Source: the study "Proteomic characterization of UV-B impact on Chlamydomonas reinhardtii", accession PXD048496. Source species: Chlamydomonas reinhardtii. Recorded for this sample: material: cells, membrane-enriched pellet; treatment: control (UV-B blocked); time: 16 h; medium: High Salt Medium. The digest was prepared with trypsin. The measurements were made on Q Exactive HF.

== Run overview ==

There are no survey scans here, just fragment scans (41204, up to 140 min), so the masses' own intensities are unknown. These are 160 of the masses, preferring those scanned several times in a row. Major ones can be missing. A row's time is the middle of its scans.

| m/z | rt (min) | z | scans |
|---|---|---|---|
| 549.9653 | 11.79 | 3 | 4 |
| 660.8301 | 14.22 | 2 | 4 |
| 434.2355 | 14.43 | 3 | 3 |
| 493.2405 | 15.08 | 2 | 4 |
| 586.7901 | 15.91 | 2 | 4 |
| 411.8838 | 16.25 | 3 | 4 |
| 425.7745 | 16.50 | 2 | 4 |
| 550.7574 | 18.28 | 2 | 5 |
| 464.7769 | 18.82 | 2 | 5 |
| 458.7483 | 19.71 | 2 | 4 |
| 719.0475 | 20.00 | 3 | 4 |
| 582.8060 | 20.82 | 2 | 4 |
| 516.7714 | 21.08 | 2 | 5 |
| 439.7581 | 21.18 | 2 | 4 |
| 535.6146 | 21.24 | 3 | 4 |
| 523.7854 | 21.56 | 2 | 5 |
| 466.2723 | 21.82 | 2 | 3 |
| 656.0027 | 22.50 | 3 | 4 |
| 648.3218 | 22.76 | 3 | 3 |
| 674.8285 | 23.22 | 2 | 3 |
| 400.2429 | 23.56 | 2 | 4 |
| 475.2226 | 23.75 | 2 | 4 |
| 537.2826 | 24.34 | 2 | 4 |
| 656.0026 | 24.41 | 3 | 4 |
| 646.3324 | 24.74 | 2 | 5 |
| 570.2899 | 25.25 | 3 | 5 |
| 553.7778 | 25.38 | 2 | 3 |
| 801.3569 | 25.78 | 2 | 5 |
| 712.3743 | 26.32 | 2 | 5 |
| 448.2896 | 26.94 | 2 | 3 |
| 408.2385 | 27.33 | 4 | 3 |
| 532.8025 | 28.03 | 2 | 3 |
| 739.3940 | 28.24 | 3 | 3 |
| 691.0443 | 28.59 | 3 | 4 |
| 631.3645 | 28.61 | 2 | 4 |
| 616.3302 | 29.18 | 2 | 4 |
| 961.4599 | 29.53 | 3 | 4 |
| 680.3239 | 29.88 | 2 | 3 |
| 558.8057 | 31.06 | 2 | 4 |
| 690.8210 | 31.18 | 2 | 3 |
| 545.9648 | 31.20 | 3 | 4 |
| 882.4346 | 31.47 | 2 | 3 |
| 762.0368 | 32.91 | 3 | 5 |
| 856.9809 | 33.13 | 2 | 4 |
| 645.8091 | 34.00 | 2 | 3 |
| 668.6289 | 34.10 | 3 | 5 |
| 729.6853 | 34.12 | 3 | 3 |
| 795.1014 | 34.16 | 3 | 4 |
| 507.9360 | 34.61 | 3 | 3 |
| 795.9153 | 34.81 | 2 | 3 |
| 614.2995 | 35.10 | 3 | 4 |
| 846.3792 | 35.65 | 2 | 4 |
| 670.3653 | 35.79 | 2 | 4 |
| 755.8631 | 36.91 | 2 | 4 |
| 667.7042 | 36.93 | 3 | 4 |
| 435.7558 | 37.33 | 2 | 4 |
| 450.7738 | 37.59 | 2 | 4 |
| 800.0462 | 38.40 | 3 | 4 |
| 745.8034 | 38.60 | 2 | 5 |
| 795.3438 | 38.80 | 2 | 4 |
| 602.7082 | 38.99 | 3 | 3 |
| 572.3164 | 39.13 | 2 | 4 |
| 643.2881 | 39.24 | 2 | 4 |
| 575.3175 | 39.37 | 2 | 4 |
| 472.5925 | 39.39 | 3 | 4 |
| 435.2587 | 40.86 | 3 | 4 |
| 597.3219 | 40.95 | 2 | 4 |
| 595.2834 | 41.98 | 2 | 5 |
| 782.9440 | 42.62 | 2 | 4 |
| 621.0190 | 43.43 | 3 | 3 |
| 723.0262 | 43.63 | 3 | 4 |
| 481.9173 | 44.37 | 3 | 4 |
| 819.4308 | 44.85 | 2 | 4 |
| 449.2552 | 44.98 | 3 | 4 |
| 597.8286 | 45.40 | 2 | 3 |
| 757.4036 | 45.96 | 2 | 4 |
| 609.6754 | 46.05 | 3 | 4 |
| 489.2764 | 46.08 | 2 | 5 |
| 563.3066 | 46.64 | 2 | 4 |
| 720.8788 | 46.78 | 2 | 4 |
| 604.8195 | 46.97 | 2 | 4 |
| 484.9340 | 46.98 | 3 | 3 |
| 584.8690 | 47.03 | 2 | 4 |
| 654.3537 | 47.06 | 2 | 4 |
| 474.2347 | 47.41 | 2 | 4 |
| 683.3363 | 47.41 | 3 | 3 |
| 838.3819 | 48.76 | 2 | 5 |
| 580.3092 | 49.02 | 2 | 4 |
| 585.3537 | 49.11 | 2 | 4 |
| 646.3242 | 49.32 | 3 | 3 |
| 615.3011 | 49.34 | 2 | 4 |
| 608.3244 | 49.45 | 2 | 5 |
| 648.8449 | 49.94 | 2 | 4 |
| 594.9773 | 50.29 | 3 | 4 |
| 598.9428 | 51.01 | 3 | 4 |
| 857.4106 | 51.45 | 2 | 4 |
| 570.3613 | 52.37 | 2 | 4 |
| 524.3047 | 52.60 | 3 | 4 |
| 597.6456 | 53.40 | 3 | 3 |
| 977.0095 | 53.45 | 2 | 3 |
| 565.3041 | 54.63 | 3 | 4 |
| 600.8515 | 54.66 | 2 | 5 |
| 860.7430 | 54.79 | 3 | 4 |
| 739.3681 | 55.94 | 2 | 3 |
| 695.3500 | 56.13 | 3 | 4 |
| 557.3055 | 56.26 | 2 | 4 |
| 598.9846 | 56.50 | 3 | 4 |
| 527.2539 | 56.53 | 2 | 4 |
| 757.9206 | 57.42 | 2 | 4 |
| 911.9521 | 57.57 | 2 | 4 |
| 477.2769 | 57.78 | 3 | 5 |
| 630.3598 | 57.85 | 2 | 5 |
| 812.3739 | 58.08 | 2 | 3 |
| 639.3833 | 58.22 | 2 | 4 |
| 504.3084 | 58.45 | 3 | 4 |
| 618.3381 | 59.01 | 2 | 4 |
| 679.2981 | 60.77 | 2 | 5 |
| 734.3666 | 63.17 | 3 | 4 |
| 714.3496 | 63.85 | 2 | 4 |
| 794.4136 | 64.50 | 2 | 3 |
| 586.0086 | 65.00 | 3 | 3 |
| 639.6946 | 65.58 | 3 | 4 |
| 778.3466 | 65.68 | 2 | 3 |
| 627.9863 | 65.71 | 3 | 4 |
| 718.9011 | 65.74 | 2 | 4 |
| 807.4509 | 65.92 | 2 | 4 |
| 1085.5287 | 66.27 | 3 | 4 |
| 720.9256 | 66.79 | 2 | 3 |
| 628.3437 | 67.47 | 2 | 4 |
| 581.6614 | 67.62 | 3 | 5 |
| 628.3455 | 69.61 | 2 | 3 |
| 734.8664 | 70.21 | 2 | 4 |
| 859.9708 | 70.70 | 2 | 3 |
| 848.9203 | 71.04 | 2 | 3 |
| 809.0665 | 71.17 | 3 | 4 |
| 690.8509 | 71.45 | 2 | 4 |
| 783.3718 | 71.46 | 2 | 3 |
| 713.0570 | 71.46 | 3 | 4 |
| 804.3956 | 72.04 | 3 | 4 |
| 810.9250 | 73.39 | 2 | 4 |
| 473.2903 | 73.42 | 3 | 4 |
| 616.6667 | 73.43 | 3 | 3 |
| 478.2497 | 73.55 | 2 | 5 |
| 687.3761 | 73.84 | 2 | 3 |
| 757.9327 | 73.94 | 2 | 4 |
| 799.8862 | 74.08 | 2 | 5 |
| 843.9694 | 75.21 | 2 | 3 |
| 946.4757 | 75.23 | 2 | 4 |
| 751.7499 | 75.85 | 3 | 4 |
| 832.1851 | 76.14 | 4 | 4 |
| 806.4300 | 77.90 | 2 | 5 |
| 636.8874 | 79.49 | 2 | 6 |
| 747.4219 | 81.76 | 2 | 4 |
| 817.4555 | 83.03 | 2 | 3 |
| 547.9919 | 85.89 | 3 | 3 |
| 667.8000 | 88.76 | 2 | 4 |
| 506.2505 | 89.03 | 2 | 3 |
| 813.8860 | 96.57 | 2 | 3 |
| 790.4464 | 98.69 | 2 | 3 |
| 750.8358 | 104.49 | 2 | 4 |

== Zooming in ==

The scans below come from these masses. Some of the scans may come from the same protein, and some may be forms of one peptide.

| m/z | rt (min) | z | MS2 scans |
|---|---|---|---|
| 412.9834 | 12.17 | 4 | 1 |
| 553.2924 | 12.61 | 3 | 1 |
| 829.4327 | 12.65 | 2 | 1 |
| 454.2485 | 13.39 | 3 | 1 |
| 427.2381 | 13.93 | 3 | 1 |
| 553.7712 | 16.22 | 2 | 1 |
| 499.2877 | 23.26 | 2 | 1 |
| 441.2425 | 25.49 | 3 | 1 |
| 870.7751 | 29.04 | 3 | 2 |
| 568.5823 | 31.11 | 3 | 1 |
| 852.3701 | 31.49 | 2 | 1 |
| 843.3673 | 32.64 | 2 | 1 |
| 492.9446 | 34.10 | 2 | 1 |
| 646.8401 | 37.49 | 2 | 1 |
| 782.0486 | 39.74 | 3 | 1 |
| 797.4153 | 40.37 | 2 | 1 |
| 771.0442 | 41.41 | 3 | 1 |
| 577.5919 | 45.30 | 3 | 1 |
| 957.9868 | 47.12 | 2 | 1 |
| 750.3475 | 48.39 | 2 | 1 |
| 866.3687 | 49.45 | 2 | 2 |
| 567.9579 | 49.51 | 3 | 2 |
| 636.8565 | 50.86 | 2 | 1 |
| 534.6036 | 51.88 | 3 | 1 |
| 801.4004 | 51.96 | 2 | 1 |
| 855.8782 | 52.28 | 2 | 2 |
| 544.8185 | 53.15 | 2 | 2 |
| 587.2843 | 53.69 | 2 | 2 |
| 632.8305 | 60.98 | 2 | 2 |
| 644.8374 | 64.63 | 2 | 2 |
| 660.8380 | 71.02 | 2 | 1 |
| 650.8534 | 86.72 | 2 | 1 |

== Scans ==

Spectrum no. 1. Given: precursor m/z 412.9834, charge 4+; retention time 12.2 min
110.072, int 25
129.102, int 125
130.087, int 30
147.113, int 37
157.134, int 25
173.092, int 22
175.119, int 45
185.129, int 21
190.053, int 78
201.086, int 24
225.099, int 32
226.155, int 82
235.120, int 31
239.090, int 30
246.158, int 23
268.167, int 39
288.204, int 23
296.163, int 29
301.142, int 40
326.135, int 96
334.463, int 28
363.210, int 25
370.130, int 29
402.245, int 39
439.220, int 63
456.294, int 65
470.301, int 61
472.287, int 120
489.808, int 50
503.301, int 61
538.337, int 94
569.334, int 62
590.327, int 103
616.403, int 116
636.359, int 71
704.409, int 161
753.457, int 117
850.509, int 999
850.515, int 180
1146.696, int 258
Peak annotations:
1146.696  y10
850.515  y7
704.409  internal-PHKELV
129.102  y1-H2O
753.457  y6
616.403  y5
326.135  b3-CH4SO
538.337  y9++
190.053  b1
439.220  b4-CH4SO
470.301  y4-H2O
489.808  y8++
147.113  y1
130.087  y1-NH3
110.072  Imm-H
Candidate: (ac)-M(ox)EAIAPKPHKELVK
Chance of being right: 99%
From: Eukaryotic translation initiation factor 3 subunit H (CHLRE_16g676314v5, A8JBC8)

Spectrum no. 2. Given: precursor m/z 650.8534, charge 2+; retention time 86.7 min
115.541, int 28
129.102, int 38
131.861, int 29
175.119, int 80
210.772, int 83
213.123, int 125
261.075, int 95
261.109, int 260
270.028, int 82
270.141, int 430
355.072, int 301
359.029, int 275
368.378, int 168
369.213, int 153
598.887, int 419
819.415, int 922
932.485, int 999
Peak annotations:
932.485  y8
819.415  y7
270.141  b3
369.213  b4
213.123  b2
175.119  y1
Candidate: (fo)-ALGVLSQGVWSR
Chance of being right: 35%
From: Citrate synthase (CHLRE_12g514750v5, A8JHC9), if the peptide is right

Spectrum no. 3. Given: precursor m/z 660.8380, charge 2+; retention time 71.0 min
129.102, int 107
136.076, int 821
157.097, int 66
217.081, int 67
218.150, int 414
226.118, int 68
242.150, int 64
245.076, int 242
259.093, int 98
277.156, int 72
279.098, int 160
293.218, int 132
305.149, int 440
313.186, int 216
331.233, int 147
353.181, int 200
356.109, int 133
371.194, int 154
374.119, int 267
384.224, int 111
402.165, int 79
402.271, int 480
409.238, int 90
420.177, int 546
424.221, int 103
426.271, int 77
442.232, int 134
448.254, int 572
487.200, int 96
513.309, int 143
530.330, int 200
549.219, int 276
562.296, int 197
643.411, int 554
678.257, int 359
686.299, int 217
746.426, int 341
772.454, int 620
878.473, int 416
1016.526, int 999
Peak annotations:
1016.526  y9
136.076  Imm-Y
772.454  y7
643.411  y6
420.177  b3
402.271  y4
305.149  b2
218.150  y2
678.257  b5
549.219  b4
374.119  internal-DEE
245.076  internal-DE
313.186  internal-LQA
530.330  y5
353.181  internal-ELQ-H2O
279.098  internal-YD
371.194  internal-ELQ
331.233  y3
442.232  internal-ELQA
356.109  internal-DEE-H2O
384.224  internal-QAIA
129.102  y1-H2O
259.093  internal-EE
487.200  internal-DEEL
402.165  b3-H2O
426.271  internal-LQAI
277.156  a2
217.081  internal-DE-CO
242.150  internal-LQ
Candidate: (fo)-LYDEELQAIAK
Chance of being right: 90%
From: Ferredoxin--NADP reductase, chloroplastic (PETH, P53991)

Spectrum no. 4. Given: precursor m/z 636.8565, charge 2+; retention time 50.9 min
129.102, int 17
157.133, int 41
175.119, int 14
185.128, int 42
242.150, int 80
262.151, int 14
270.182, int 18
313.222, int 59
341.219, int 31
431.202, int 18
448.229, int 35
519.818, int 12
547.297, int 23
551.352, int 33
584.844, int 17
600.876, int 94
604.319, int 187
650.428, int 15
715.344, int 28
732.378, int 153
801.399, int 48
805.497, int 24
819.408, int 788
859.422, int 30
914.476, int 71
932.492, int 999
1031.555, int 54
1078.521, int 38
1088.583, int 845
Peak annotations:
932.492  y8
1088.583  y10
819.408  y7
604.319  y5
732.378  y6
242.150  b3
914.476  y8-H2O
313.222  a4
1031.555  y9
801.399  y7-H2O
185.128  b2
157.133  a2
448.229  y3
341.219  b4
715.344  y6-NH3
547.297  y4
270.182  internal-LGV
431.202  y3-NH3
175.119  y1
262.151  y2
Candidate: ALGVLSQGVWSR
Chance of being right: 99%
From: Citrate synthase (CHLRE_12g514750v5, A8JHC9)

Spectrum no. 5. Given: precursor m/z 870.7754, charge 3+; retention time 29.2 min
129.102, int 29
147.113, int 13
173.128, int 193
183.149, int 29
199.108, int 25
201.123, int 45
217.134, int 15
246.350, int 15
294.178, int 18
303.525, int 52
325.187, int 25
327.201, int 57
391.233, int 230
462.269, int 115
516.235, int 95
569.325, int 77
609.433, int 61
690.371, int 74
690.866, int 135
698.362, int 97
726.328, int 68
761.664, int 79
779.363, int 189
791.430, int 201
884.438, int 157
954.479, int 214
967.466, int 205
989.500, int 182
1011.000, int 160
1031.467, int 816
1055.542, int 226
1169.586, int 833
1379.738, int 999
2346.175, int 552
Peak annotations:
1379.738  y12
1169.586  y10
2346.175  y21-CH4SO
391.233  y3
1055.542  y9
791.430  y7
173.128  a2
1011.000  b18++
462.269  y4
569.325  internal-PTKLE
690.371  y12++
327.201  internal-PTK
201.123  b2
129.102  y1-H2O
199.108  internal-PT
325.187  internal-PLN
294.178  y2
147.113  y1
Candidate: TVPTKLEEGEM(ox)PLNTYSNKAPFK
Chance of being right: 90%
From: Ferredoxin--NADP reductase, chloroplastic (PETH, P53991)

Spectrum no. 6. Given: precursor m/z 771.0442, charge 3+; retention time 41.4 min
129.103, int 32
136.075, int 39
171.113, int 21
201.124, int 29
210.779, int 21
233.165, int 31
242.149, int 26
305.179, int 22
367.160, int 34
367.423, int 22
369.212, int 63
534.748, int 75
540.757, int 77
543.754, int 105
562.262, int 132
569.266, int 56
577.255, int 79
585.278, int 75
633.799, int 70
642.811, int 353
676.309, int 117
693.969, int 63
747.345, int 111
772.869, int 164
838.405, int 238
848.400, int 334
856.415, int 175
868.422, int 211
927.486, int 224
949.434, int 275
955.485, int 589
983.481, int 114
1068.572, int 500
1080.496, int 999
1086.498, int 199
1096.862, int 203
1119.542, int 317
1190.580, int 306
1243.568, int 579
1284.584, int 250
Peak annotations:
1080.496  y9
955.485  b9
1243.568  y10
1068.572  b10
838.405  b8-H2O
927.486  a9
868.422  y7
856.415  b8
540.757  y9++
569.266  b5
136.075  Imm-Y
129.103  y1-H2O
201.124  internal-LS
Candidate: (pyro)-QRAETLSSVLYPDDRTYEGK
Chance of being right: 90%
From: Alpha-1,4 glucan phosphorylase (CHLRE_12g552200v5, A8IYK1)

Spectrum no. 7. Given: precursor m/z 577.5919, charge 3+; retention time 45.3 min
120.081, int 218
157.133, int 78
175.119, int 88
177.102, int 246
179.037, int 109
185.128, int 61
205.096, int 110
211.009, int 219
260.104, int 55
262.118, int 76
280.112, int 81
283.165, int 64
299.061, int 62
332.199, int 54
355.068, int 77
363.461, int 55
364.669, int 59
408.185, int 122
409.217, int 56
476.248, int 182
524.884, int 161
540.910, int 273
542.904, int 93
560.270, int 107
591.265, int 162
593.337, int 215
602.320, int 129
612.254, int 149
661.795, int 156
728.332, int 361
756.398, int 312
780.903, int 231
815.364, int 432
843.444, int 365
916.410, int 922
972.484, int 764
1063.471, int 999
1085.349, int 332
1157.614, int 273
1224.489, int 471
Peak annotations:
1063.471  y9
916.410  b8
815.364  b7
728.332  y6
177.102  a2
120.081  Imm-F
476.248  y4
591.265  y5
661.795  y11++
612.254  y10++
408.185  y7++
205.096  b2
175.119  y1
262.118  b3
364.669  y6++
260.104  internal-VC(cam)
Candidate: GFGFVC(cam)FTSHDEATR
Chance of being right: 99%
From: Polyadenylate-binding protein (CHLRE_01g039300v5, A0A2K3E7A5)

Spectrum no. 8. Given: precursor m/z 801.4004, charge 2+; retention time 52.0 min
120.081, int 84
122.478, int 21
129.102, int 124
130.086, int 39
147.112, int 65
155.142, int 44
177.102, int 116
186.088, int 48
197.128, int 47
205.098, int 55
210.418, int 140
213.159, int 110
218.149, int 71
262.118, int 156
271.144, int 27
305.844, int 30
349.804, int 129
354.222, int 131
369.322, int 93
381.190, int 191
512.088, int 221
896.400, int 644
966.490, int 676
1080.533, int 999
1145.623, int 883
Peak annotations:
1080.533  y10
966.490  y9
262.118  b3
129.102  y1-H2O
177.102  a2
120.081  Imm-F
218.149  y2
147.112  y1
205.098  b2
130.086  y1-NH3
Candidate: GFGFINFKDAESAAK
Chance of being right: 90%
From: Polyadenylate-binding protein (CHLRE_01g039300v5, A0A2K3E7A5)

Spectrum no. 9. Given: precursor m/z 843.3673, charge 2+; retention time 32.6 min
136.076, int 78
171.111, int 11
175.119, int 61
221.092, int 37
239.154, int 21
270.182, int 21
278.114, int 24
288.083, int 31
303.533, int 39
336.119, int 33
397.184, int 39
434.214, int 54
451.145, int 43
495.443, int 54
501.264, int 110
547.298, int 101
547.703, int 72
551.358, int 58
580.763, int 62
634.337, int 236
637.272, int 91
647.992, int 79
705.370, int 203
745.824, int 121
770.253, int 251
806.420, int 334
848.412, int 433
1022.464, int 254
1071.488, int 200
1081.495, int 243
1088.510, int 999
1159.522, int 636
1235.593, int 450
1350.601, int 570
Peak annotations:
1088.510  y10
1350.601  y12
1235.593  y11
806.420  y7
634.337  y5
705.370  y6
1071.488  y10-NH3
547.298  y4
136.076  Imm-Y
175.119  y1
434.214  y3
451.145  b4
221.092  b2
336.119  b3
288.083  internal-GDD
Candidate: YGDDFD(-h2o)GQTASLC(cam)VR
Chance of being right: 90%
From: a variant or close relative of Ferredoxin--NADP reductase, chloroplastic (PETH, P53991)

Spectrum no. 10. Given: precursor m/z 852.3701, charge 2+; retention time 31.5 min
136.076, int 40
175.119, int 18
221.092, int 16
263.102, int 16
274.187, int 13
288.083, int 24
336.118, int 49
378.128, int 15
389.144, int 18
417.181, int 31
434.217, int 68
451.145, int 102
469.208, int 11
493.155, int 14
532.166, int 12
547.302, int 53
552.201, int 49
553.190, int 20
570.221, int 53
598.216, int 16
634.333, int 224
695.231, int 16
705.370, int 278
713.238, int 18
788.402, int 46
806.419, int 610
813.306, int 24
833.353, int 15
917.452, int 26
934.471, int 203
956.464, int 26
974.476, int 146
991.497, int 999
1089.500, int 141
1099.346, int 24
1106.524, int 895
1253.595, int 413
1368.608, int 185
Relative to scan 9, this peptide measures about 18.01 Da heavier. Recurring here: scan 9's b3, b4, y1, y3, y4, y5, y6 and y7. Moved by the same mass: scan 9's y10 to 1106.524, y11 to 1253.595, y12 to 1368.608.
Peak annotations:
991.497  y9
1106.524  y10
806.419  y7
1253.595  y11
705.370  y6
634.333  y5
934.471  y8
1368.608  y12
974.476  y9-NH3
1089.500  y10-NH3
451.145  b4
434.217  y3
570.221  a5
547.302  y4
336.118  b3
788.402  y7-H2O
136.076  Imm-Y
917.452  y8-NH3
288.083  internal-GDD
713.238  b6
175.119  y1
598.216  b5
695.231  b6-H2O
221.092  b2
263.102  internal-DF
378.128  internal-DDF
493.155  internal-DDFD
274.187  y2
Candidate: YGDDFDGQTASLC(cam)VR
Chance of being right: 99%
From: a variant or close relative of Ferredoxin--NADP reductase, chloroplastic (PETH, P53991)

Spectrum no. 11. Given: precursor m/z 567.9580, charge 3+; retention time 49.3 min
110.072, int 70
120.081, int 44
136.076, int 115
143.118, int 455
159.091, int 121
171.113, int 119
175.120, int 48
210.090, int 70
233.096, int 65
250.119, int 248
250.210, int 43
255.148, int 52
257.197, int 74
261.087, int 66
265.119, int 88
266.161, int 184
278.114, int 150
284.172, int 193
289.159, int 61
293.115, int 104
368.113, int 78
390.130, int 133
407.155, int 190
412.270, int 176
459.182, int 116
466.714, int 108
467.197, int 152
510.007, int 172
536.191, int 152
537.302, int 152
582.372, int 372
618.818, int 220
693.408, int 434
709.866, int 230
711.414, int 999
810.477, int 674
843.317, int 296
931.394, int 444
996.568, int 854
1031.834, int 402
Peak annotations:
711.414  y6
996.568  y8
810.477  y7
143.118  a2
693.408  y6-H2O
582.372  y5
250.119  internal-NY-CO
618.818  y10-H2O++
284.172  y2
407.155  internal-NYE
266.161  y2-H2O
412.270  y3
278.114  internal-NY
159.091  Imm-W
171.113  b2
136.076  Imm-Y
293.115  internal-YE
265.119  internal-YE-CO
110.072  Imm-H
Candidate: GLNYEEWVEGLKHK
Chance of being right: 99%
From: Ferredoxin--NADP reductase, chloroplastic (PETH, P53991)

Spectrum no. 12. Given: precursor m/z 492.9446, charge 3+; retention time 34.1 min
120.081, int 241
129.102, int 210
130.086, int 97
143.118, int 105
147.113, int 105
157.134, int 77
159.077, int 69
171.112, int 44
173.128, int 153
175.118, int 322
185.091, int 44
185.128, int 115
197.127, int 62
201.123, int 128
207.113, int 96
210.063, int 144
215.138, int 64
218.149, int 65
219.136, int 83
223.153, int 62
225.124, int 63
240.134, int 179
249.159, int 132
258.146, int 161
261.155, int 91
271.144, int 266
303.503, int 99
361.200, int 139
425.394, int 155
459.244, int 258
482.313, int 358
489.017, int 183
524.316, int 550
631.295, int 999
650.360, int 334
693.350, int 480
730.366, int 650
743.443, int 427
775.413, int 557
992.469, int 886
Peak annotations:
524.316  b5
693.350  y7
120.081  b2-H2O++
129.102  y1-H2O
240.134  b2-NH3
201.123  y2-NH3
147.113  y1
130.086  y1-NH3
218.149  y2
Candidate: KQPAVFLSGPSFAK
Chance of being right: 80%
From: Glycerol-3-phosphate dehydrogenase [NAD(+)] (CHLRE_12g511150v5, A8IKS4), if the peptide is right

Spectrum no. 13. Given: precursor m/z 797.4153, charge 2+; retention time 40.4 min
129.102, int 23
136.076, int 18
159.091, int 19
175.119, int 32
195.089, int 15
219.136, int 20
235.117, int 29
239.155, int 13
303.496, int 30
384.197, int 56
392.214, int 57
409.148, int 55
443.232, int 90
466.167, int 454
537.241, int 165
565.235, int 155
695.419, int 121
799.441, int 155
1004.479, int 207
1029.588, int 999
Peak annotations:
1029.588  y10
466.167  b4
537.241  a5
565.235  b5
392.214  y4
409.148  b3
129.102  y1-H2O
195.089  internal-HG
Candidate: (fo)-DQHGVPLINTVTGSK
Chance of being right: 35%
From: Small ribosomal subunit protein uS15 N-terminal domain-containing protein (CHLRE_07g331900v5, A8IGY1), if the peptide is right

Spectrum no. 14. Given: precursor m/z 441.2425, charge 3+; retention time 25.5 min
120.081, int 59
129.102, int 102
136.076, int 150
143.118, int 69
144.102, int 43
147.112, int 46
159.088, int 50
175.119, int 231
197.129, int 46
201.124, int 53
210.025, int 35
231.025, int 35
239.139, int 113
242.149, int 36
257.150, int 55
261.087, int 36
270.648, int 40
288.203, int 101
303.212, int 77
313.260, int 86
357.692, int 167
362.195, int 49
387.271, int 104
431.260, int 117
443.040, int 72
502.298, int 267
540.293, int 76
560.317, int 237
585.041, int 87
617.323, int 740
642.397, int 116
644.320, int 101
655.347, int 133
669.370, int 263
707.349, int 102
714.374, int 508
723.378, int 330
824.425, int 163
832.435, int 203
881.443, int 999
Peak annotations:
881.443  y7
723.378  y5
560.317  y4
175.119  y1
824.425  y6
136.076  Imm-Y
239.139  b2-H2O
303.212  y2
257.150  b2
362.195  y5++
242.149  internal-AIG
Candidate: (ac)-TIAIGTYQEKR
Chance of being right: 99%
From: Photosystem II D2 protein (psbD, P06007)

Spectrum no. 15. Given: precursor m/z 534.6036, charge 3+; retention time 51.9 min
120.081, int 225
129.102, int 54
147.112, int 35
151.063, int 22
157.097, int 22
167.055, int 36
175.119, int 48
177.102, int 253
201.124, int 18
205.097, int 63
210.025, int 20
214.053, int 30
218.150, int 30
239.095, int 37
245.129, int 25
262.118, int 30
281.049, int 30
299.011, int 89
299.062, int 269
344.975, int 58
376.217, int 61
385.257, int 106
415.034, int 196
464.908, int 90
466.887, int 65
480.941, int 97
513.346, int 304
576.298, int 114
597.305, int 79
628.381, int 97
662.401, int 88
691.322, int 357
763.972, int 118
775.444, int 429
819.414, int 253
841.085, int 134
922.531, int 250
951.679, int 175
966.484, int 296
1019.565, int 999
Same neutral mass as scan 8, in a different charge state and at about the same time. Recurring here: that scan's b2, b3, y1, y2 and y9.
Peak annotations:
691.322  y7
966.484  y9
819.414  y8
177.102  a2
120.081  Imm-F
576.298  y6
597.305  y11++
205.097  b2
376.217  y4
129.102  y1-H2O
147.112  y1
262.118  b3
218.150  y2
201.124  y2-NH3
Candidate: GFGFINFKDAESAAK
Chance of being right: 99%
From: Polyadenylate-binding protein (CHLRE_01g039300v5, A0A2K3E7A5)

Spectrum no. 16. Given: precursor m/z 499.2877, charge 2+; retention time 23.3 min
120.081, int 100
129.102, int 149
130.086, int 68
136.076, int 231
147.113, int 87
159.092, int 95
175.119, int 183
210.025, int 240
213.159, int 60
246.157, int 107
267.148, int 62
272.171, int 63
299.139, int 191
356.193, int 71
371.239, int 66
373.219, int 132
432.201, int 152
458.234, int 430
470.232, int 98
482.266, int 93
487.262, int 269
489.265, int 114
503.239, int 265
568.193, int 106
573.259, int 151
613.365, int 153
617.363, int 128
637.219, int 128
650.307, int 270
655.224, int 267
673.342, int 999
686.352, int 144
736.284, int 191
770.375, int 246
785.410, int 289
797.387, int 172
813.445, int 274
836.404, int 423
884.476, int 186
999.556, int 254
Peak annotations:
458.234  y4
785.410  y7
884.476  y8
175.119  y1
573.259  y5
686.352  y6
246.157  y2
213.159  b2
Candidate: IVVLDPDAR
Chance of being right: 99%
From: procollagen-proline 4-dioxygenase (CHLRE_14g626200v5, A0A2K3CYD1)

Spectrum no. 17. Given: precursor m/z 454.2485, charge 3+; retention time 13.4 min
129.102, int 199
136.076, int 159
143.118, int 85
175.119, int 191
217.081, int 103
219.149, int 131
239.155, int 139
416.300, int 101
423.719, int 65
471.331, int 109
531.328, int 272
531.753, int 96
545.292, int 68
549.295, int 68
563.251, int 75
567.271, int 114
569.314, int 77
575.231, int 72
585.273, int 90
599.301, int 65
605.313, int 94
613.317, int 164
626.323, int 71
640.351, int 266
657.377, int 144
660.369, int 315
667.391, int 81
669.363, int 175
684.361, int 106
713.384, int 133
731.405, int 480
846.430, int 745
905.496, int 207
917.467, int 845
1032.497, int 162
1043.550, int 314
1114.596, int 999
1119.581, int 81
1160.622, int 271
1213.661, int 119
Peak annotations:
1114.596  y11
1043.550  y10
640.351  y6-NH3
175.119  y1
657.377  y6
219.149  a2
1213.661  y12
569.314  y5-NH3
545.292  b11++
Candidate: FVASEAVAGTRPR
Chance of being right: 99%
From: Mandelate racemase/muconate lactonizing enzyme C-terminal domain-containing protein (CHLRE_16g659050v5, A0A2K3CTE4)
Another precursor seems to contribute: GGLTDADAEDLKR, charge 3, m/z 454.23; its peaks: y3 416.300, y4 531.328, y5 660.369, y6 731.405, y7 846.430, y8 917.467, y9 1032.497

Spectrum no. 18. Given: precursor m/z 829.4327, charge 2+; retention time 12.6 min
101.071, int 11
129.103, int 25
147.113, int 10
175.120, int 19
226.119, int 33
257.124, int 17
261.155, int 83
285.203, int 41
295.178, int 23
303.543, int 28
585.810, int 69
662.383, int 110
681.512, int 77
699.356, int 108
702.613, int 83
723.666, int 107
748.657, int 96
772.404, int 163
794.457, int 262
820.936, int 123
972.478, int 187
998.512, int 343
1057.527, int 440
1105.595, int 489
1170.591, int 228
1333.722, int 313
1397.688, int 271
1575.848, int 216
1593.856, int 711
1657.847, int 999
Peak annotations:
1657.847  parent
1105.595  b10-CH4SO
794.457  b7
699.356  b12++
261.155  y2
285.203  b2
129.103  y1-H2O
147.113  y1
Candidate: KRPLSPDVM(ox)EIDNK
Chance of being right: 90%
From: Uncharacterized protein (CHLRE_01g020350v5, A8HPU2)

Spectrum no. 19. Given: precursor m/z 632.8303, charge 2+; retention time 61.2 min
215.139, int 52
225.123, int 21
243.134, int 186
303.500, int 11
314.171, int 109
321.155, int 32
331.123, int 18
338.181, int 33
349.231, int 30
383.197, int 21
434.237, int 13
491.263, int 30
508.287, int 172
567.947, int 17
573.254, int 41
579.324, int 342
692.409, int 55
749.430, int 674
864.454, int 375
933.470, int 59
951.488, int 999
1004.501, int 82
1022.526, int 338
Peak annotations: none
Candidate: unassigned

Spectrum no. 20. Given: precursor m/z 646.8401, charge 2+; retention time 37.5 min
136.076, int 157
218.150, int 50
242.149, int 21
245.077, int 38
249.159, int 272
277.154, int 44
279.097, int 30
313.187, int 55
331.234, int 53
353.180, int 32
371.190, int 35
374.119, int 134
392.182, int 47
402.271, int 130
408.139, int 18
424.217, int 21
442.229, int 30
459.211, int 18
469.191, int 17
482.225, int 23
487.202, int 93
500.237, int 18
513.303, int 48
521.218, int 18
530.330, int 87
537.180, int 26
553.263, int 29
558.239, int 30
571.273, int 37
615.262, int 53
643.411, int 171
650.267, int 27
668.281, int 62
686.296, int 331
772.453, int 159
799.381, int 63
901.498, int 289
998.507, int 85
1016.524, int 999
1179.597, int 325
Relative to scan 3, the neutral mass is about 28.00 Da lighter. Shared peaks include scan 3's y2, y3, y4, y5, y6, y7 and y9. Shifted by that mass: that scan's b2 to 277.154, b3 to 392.182, b4 to 521.218, b5 to 650.267.
Peak annotations:
1016.524  y9
1179.597  y10
901.498  y8
249.159  a2
643.411  y6
772.453  y7
136.076  Imm-Y
374.119  internal-DEE
402.271  y4
487.202  internal-DEEL
530.330  y5
998.507  y9-H2O
313.187  internal-LQA
331.234  y3
218.150  y2
513.303  y5-NH3
392.182  b3
277.154  b2
245.077  internal-DE
371.190  internal-ELQ
353.180  internal-ELQ-H2O
279.097  internal-YD
442.229  internal-ELQA
650.267  b5
537.180  internal-YDEE
242.149  internal-LQ
408.139  internal-YDE
521.218  b4
500.237  internal-EELQ
Candidate: LYDEELQAIAK
Chance of being right: 99%
From: Ferredoxin--NADP reductase, chloroplastic (PETH, P53991)

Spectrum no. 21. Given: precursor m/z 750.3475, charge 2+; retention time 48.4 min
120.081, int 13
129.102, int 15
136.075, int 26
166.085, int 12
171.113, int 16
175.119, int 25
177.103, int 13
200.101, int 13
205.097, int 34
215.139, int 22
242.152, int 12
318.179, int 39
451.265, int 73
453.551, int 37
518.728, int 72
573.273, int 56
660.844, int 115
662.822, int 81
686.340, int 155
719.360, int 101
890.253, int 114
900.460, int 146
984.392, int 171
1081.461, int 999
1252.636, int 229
Peak annotations:
1081.461  y8
451.265  y3
318.179  b3
205.097  b2
136.075  Imm-Y
175.119  y1
215.139  internal-LT
120.081  Imm-F
177.103  a2
Candidate: GFLTPEEC(cam)DYIR
Chance of being right: 99%
From: procollagen-proline 4-dioxygenase (CHLRE_14g626200v5, A0A2K3CYD1)

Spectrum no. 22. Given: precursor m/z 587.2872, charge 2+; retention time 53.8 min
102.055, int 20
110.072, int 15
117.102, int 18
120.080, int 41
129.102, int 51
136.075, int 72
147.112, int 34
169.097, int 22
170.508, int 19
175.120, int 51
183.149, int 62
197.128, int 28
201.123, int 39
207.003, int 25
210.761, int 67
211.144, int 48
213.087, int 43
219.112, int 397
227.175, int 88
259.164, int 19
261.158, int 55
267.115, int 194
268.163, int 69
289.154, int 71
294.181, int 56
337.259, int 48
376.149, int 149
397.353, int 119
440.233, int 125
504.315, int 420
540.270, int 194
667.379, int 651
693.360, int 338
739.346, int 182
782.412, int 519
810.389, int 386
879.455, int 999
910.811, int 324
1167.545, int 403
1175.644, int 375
Peak annotations:
879.455  y7
667.379  y5
782.412  y6
504.315  y4
267.115  a2
376.149  internal-PDY
440.233  y7++
136.075  Imm-Y
183.149  internal-PL-CO
294.181  y2
261.158  internal-LF
129.102  y1-H2O
211.144  internal-PL
213.087  internal-PD
120.080  Imm-F
147.112  y1
Candidate: YMPDYPLFK
Chance of being right: 99%
From: Citrate synthase (CHLRE_12g514750v5, A8JHC9)

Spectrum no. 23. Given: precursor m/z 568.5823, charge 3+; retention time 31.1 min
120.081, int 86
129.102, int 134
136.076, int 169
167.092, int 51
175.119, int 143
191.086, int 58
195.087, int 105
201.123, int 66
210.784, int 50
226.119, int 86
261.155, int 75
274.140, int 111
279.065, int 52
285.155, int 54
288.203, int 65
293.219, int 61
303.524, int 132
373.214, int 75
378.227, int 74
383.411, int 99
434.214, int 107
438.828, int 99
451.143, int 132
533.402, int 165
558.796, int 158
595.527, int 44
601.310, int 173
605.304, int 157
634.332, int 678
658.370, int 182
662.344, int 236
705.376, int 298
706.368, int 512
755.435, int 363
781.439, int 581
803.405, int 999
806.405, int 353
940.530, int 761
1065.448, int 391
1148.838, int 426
Same neutral mass as scan 10, in a different charge state and at about the same time. The peaks in common include scan 10's b4, y1, y3, y5, y6 and y7.
Peak annotations:
634.332  y5
806.405  y7
705.376  y6
136.076  Imm-Y
175.119  y1
451.143  b4
434.214  y3
120.081  Imm-F
Candidate: YGDDFDGQTASLC(cam)VR
Chance of being right: 90%
From: a variant or close relative of Ferredoxin--NADP reductase, chloroplastic (PETH, P53991)

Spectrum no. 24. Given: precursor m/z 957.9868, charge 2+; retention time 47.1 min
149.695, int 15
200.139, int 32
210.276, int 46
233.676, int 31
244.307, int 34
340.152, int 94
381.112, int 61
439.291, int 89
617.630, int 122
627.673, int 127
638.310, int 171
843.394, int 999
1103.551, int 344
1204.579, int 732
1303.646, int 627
Peak annotations:
843.394  y8
1204.579  y11
1303.646  y12
1103.551  y10
200.139  a2
Candidate: NIANQAVTFIPAEDQAGR
Chance of being right: 60%
From: Uncharacterized protein (CHLRE_06g261750v5, A0A2K3DMS8), if the peptide is right

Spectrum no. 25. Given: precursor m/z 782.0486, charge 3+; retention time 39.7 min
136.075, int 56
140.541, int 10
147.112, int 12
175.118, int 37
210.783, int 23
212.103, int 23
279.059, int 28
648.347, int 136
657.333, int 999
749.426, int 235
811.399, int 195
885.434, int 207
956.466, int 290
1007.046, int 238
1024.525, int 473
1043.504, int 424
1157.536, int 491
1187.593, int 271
Peak annotations:
657.333  y6
1157.536  y11
1024.525  b9
1043.504  y10
956.466  y9
1187.593  b10
885.434  y8
811.399  b7
648.347  b6
136.075  Imm-Y
175.118  y1
Candidate: RSLGYAYVNYNSALDPQAADR
Chance of being right: 90%
From: Polyadenylate-binding protein (CHLRE_01g039300v5, A0A2K3E7A5)

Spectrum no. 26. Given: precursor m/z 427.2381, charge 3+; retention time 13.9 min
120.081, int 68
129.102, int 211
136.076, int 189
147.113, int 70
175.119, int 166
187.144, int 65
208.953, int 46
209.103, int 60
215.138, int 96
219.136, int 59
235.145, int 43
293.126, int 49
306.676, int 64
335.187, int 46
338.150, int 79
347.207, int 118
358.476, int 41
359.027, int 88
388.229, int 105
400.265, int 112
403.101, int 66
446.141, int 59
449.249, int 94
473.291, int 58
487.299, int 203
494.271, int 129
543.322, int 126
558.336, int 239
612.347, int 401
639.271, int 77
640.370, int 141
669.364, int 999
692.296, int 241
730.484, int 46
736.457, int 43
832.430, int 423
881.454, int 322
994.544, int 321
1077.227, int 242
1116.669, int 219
Against scan 14, this peptide measures about 42.01 Da lighter. Shared peaks include scan 14's y1 and y7. Moved by the same mass: scan 14's b2 to 215.138.
Peak annotations:
881.454  y7
994.544  y8
136.076  Imm-Y
175.119  y1
215.138  b2
187.144  a2
Candidate: TIAIGTYQEKR
Chance of being right: 90%
From: Photosystem II D2 protein (psbD, P06007)

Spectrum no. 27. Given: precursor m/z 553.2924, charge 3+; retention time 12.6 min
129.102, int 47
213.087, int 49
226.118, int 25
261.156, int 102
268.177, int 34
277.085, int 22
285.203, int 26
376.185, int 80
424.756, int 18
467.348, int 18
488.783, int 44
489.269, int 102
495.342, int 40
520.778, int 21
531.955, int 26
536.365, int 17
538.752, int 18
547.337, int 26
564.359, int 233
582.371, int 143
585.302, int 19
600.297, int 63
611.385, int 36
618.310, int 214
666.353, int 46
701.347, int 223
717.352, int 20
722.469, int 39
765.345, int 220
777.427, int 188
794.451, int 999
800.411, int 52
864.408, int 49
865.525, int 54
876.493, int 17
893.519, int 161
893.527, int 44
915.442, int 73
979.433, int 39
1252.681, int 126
Same neutral mass as scan 18, at another charge and at about the same time. Recurring here: that scan's b2, b7 and y2.
Peak annotations:
794.451  b7
564.359  b5-H2O
701.347  y6-CH4SO
765.345  y6
618.310  y5
777.427  b7-NH3
893.519  b8
582.371  b5
261.156  y2
489.269  y4
376.185  y3
915.442  y8-CH4SO
600.297  y5-H2O
865.525  a8
800.411  y7-CH4SO
213.087  internal-PD
864.408  y7
129.102  y1-H2O
495.342  b4
979.433  y8
268.177  b2-NH3
531.955  parent-CH4SO+++
285.203  b2
277.085  internal-M(ox)E
520.778  b9++
585.302  b10++
538.752  y9++
467.348  a4
876.493  b8-NH3
Candidate: KRPLSPDVM(ox)EIDNK
Chance of being right: 99%
From: Uncharacterized protein (CHLRE_01g020350v5, A8HPU2)

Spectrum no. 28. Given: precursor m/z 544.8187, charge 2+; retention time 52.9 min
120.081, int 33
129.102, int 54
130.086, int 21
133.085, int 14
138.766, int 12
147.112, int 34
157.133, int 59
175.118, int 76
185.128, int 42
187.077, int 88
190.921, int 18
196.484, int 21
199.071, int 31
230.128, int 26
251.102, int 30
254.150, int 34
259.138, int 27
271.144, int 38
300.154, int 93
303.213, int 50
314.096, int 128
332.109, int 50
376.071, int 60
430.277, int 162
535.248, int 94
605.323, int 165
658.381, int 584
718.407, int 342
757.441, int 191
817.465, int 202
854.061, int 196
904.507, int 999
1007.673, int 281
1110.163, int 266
Peak annotations:
904.507  y8
718.407  y6
605.323  y5
175.118  y1
157.133  a2
185.128  b2
254.150  b3-H2O
259.138  y2-NH3
Candidate: AISVLSELTR
Chance of being right: 99%
From: Uncharacterized protein (CHLRE_06g261750v5, A0A2K3DMS8)

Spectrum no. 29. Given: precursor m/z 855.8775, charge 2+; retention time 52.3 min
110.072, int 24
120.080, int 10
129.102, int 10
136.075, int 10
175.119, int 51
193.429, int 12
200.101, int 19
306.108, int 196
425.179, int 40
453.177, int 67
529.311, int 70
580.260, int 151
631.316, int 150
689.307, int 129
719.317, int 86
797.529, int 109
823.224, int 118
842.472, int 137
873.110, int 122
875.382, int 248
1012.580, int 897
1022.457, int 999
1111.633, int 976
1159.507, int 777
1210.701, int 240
Peak annotations:
1022.457  y9
1159.507  y10
875.382  y8
306.108  b3
580.260  y10++
631.316  y6
689.307  b6
453.177  b4
175.119  y1
425.179  a4
110.072  Imm-H
200.101  internal-QA
120.080  Imm-F
136.075  Imm-Y
Candidate: (fo)-GYGFVHFEDQAAADR
Chance of being right: 85%
From: Polyadenylate-binding protein (CHLRE_01g039300v5, A0A2K3E7A5)

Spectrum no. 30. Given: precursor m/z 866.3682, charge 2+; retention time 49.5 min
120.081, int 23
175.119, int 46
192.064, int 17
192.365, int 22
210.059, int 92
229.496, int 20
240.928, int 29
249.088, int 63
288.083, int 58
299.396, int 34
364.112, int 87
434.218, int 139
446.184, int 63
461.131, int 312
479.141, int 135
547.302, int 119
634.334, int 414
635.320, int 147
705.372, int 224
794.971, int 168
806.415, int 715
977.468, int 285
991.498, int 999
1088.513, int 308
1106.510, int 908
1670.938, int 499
Relative to scan 10, this peptide measures about 28.00 Da heavier. Shared peaks include scan 10's y1, y3, y4, y5, y6, y7 and y9. Shifted by that mass: that scan's b2 to 249.088, b3 to 364.112, b4 to 479.141.
Peak annotations:
991.498  y9
806.415  y7
634.334  y5
461.131  b4-H2O
1088.513  y10-H2O
705.372  y6
434.218  y3
479.141  b4
547.302  y4
364.112  b3
249.088  b2
288.083  internal-GDD
175.119  y1
120.081  Imm-F
192.064  b1
Candidate: (fo)-YGDDFDGQTASLC(cam)VR
Chance of being right: 85%
From: a variant or close relative of Ferredoxin--NADP reductase, chloroplastic (PETH, P53991)

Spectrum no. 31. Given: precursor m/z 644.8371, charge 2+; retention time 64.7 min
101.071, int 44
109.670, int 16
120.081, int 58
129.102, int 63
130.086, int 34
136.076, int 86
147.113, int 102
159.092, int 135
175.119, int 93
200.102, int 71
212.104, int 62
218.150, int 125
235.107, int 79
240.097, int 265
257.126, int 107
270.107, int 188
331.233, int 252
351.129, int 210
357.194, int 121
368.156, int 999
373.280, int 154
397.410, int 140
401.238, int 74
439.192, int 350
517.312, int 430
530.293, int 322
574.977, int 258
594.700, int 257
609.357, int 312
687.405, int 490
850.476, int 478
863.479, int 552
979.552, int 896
Peak annotations:
368.156  b3
850.476  y7
517.312  y4
439.192  b4
240.097  b2
331.233  y3
351.129  b3-NH3
159.092  Imm-W
218.150  y2
357.194  internal-AVW
257.126  internal-QQ
147.113  y1
136.076  Imm-Y
235.107  internal-AY
200.102  internal-QA
129.102  y1-H2O
212.104  a2
101.071  Imm-Q
130.086  y1-NH3
Candidate: (pyro)-QQQAYAVWLAK
Chance of being right: 99%
From: Eukaryotic translation initiation factor 3 subunit H (CHLRE_16g676314v5, A8JBC8)

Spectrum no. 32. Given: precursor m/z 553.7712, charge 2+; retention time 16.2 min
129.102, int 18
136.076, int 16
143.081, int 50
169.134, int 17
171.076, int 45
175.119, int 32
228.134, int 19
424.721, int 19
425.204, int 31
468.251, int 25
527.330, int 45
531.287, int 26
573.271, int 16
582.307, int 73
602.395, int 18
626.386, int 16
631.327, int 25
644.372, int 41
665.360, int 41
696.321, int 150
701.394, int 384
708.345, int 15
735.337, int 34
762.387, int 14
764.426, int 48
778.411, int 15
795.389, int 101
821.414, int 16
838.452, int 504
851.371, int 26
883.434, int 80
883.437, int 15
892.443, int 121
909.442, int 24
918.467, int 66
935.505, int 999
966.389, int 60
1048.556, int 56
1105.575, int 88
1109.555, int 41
Peak annotations:
696.321  y6
892.443  y8
795.389  y7
425.204  y3
129.102  y1-H2O
136.076  Imm-Y
Candidate: VDPVDGVYDK
Chance of being right: 90%
From: V-ATPase proteolipid subunit C-like domain-containing protein (CHLRE_12g529100v5, A8J588)

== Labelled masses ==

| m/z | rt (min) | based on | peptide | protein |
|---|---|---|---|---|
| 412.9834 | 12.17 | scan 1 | (ac)-M(ox)EAIAPKPHKELVK | Eukaryotic translation initiation factor 3 subunit H (A8JBC8) |
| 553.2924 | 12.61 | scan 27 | KRPLSPDVM(ox)EIDNK | Uncharacterized protein (A8HPU2) |
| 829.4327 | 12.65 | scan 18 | KRPLSPDVM(ox)EIDNK | Uncharacterized protein (A8HPU2) |
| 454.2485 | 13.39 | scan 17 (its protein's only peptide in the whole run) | FVASEAVAGTRPR | Mandelate racemase/muconate lactonizing enzyme C-terminal domain-containing protein (A0A2K3CTE4) (rests on one peptide) |
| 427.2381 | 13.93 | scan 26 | TIAIGTYQEKR | psbD |
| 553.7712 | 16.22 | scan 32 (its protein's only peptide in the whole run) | VDPVDGVYDK | V-ATPase proteolipid subunit C-like domain-containing protein (A8J588) (rests on one peptide) |
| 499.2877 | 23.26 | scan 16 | IVVLDPDAR | procollagen-proline 4-dioxygenase (A0A2K3CYD1) |
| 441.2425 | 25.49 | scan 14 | (ac)-TIAIGTYQEKR | psbD |
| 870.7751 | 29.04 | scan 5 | TVPTKLEEGEM(ox)PLNTYSNKAPFK | PETH |
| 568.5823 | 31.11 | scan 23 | YGDDFDGQTASLC(cam)VR | a variant or close relative of PETH |
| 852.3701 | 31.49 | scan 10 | YGDDFDGQTASLC(cam)VR | a variant or close relative of PETH |
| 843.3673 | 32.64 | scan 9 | YGDDFD(-h2o)GQTASLC(cam)VR | a variant or close relative of PETH |
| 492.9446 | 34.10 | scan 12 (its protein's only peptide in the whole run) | KQPAVFLSGPSFAK (uncertain) | Glycerol-3-phosphate dehydrogenase [NAD(+)] (A8IKS4), if the peptide is right (rests on one peptide) |
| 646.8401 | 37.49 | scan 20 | LYDEELQAIAK | PETH |
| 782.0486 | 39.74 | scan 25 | RSLGYAYVNYNSALDPQAADR | Polyadenylate-binding protein (A0A2K3E7A5) |
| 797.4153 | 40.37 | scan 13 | (fo)-DQHGVPLINTVTGSK (only a guess) | Small ribosomal subunit protein uS15 N-terminal domain-containing protein (A8IGY1), if the peptide is right |
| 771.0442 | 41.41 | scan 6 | (pyro)-QRAETLSSVLYPDDRTYEGK | Alpha-1,4 glucan phosphorylase (A8IYK1) |
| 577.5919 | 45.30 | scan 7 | GFGFVC(cam)FTSHDEATR | Polyadenylate-binding protein (A0A2K3E7A5) |
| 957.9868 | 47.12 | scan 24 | NIANQAVTFIPAEDQAGR (uncertain) | Uncharacterized protein (A0A2K3DMS8), if the peptide is right |
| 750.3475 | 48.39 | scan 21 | GFLTPEEC(cam)DYIR | procollagen-proline 4-dioxygenase (A0A2K3CYD1) |
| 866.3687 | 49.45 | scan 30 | (fo)-YGDDFDGQTASLC(cam)VR | a variant or close relative of PETH |
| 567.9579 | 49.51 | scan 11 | GLNYEEWVEGLKHK | PETH |
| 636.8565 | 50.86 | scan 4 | ALGVLSQGVWSR | Citrate synthase (A8JHC9) |
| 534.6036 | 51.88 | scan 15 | GFGFINFKDAESAAK | Polyadenylate-binding protein (A0A2K3E7A5) |
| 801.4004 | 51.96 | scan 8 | GFGFINFKDAESAAK | Polyadenylate-binding protein (A0A2K3E7A5) |
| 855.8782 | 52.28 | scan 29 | (fo)-GYGFVHFEDQAAADR | Polyadenylate-binding protein (A0A2K3E7A5) |
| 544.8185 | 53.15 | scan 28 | AISVLSELTR | Uncharacterized protein (A0A2K3DMS8) |
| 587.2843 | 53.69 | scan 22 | YMPDYPLFK | Citrate synthase (A8JHC9) |
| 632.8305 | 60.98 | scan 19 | unassigned | - |
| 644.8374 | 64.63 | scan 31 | (pyro)-QQQAYAVWLAK | Eukaryotic translation initiation factor 3 subunit H (A8JBC8) |
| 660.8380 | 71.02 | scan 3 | (fo)-LYDEELQAIAK | PETH |
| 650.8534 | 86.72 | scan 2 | (fo)-ALGVLSQGVWSR (only a guess) | Citrate synthase (A8JHC9), if the peptide is right |

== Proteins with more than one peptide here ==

- Scans 1 and 31: 2 peptides of Eukaryotic translation initiation factor 3 subunit H (CHLRE_16g676314v5, A8JBC8). These scans cover residues 1-14 and 249-259 of its 330 residues.
- Scans 3, 5, 9, 10, 11, 20, 23 and 30: 4 peptides of Ferredoxin--NADP reductase, chloroplastic (PETH, P53991) or of its close relatives.
- Scans 4 and 22: 2 peptides of Citrate synthase (CHLRE_12g514750v5, A8JHC9). These scans cover residues 370-378 and 432-443 of its 469 residues. Scan 2 may belong here too.
- Scans 7, 8, 15, 25 and 29: 4 peptides of Polyadenylate-binding protein (CHLRE_01g039300v5, A0A2K3E7A5). These scans cover residues 62-82, 155-169, 244-258 and 347-361 of its 657 residues.
- Scans 16 and 21: 2 peptides of procollagen-proline 4-dioxygenase (CHLRE_14g626200v5, A0A2K3CYD1). These scans cover residues 36-44 and 50-61 of its 277 residues.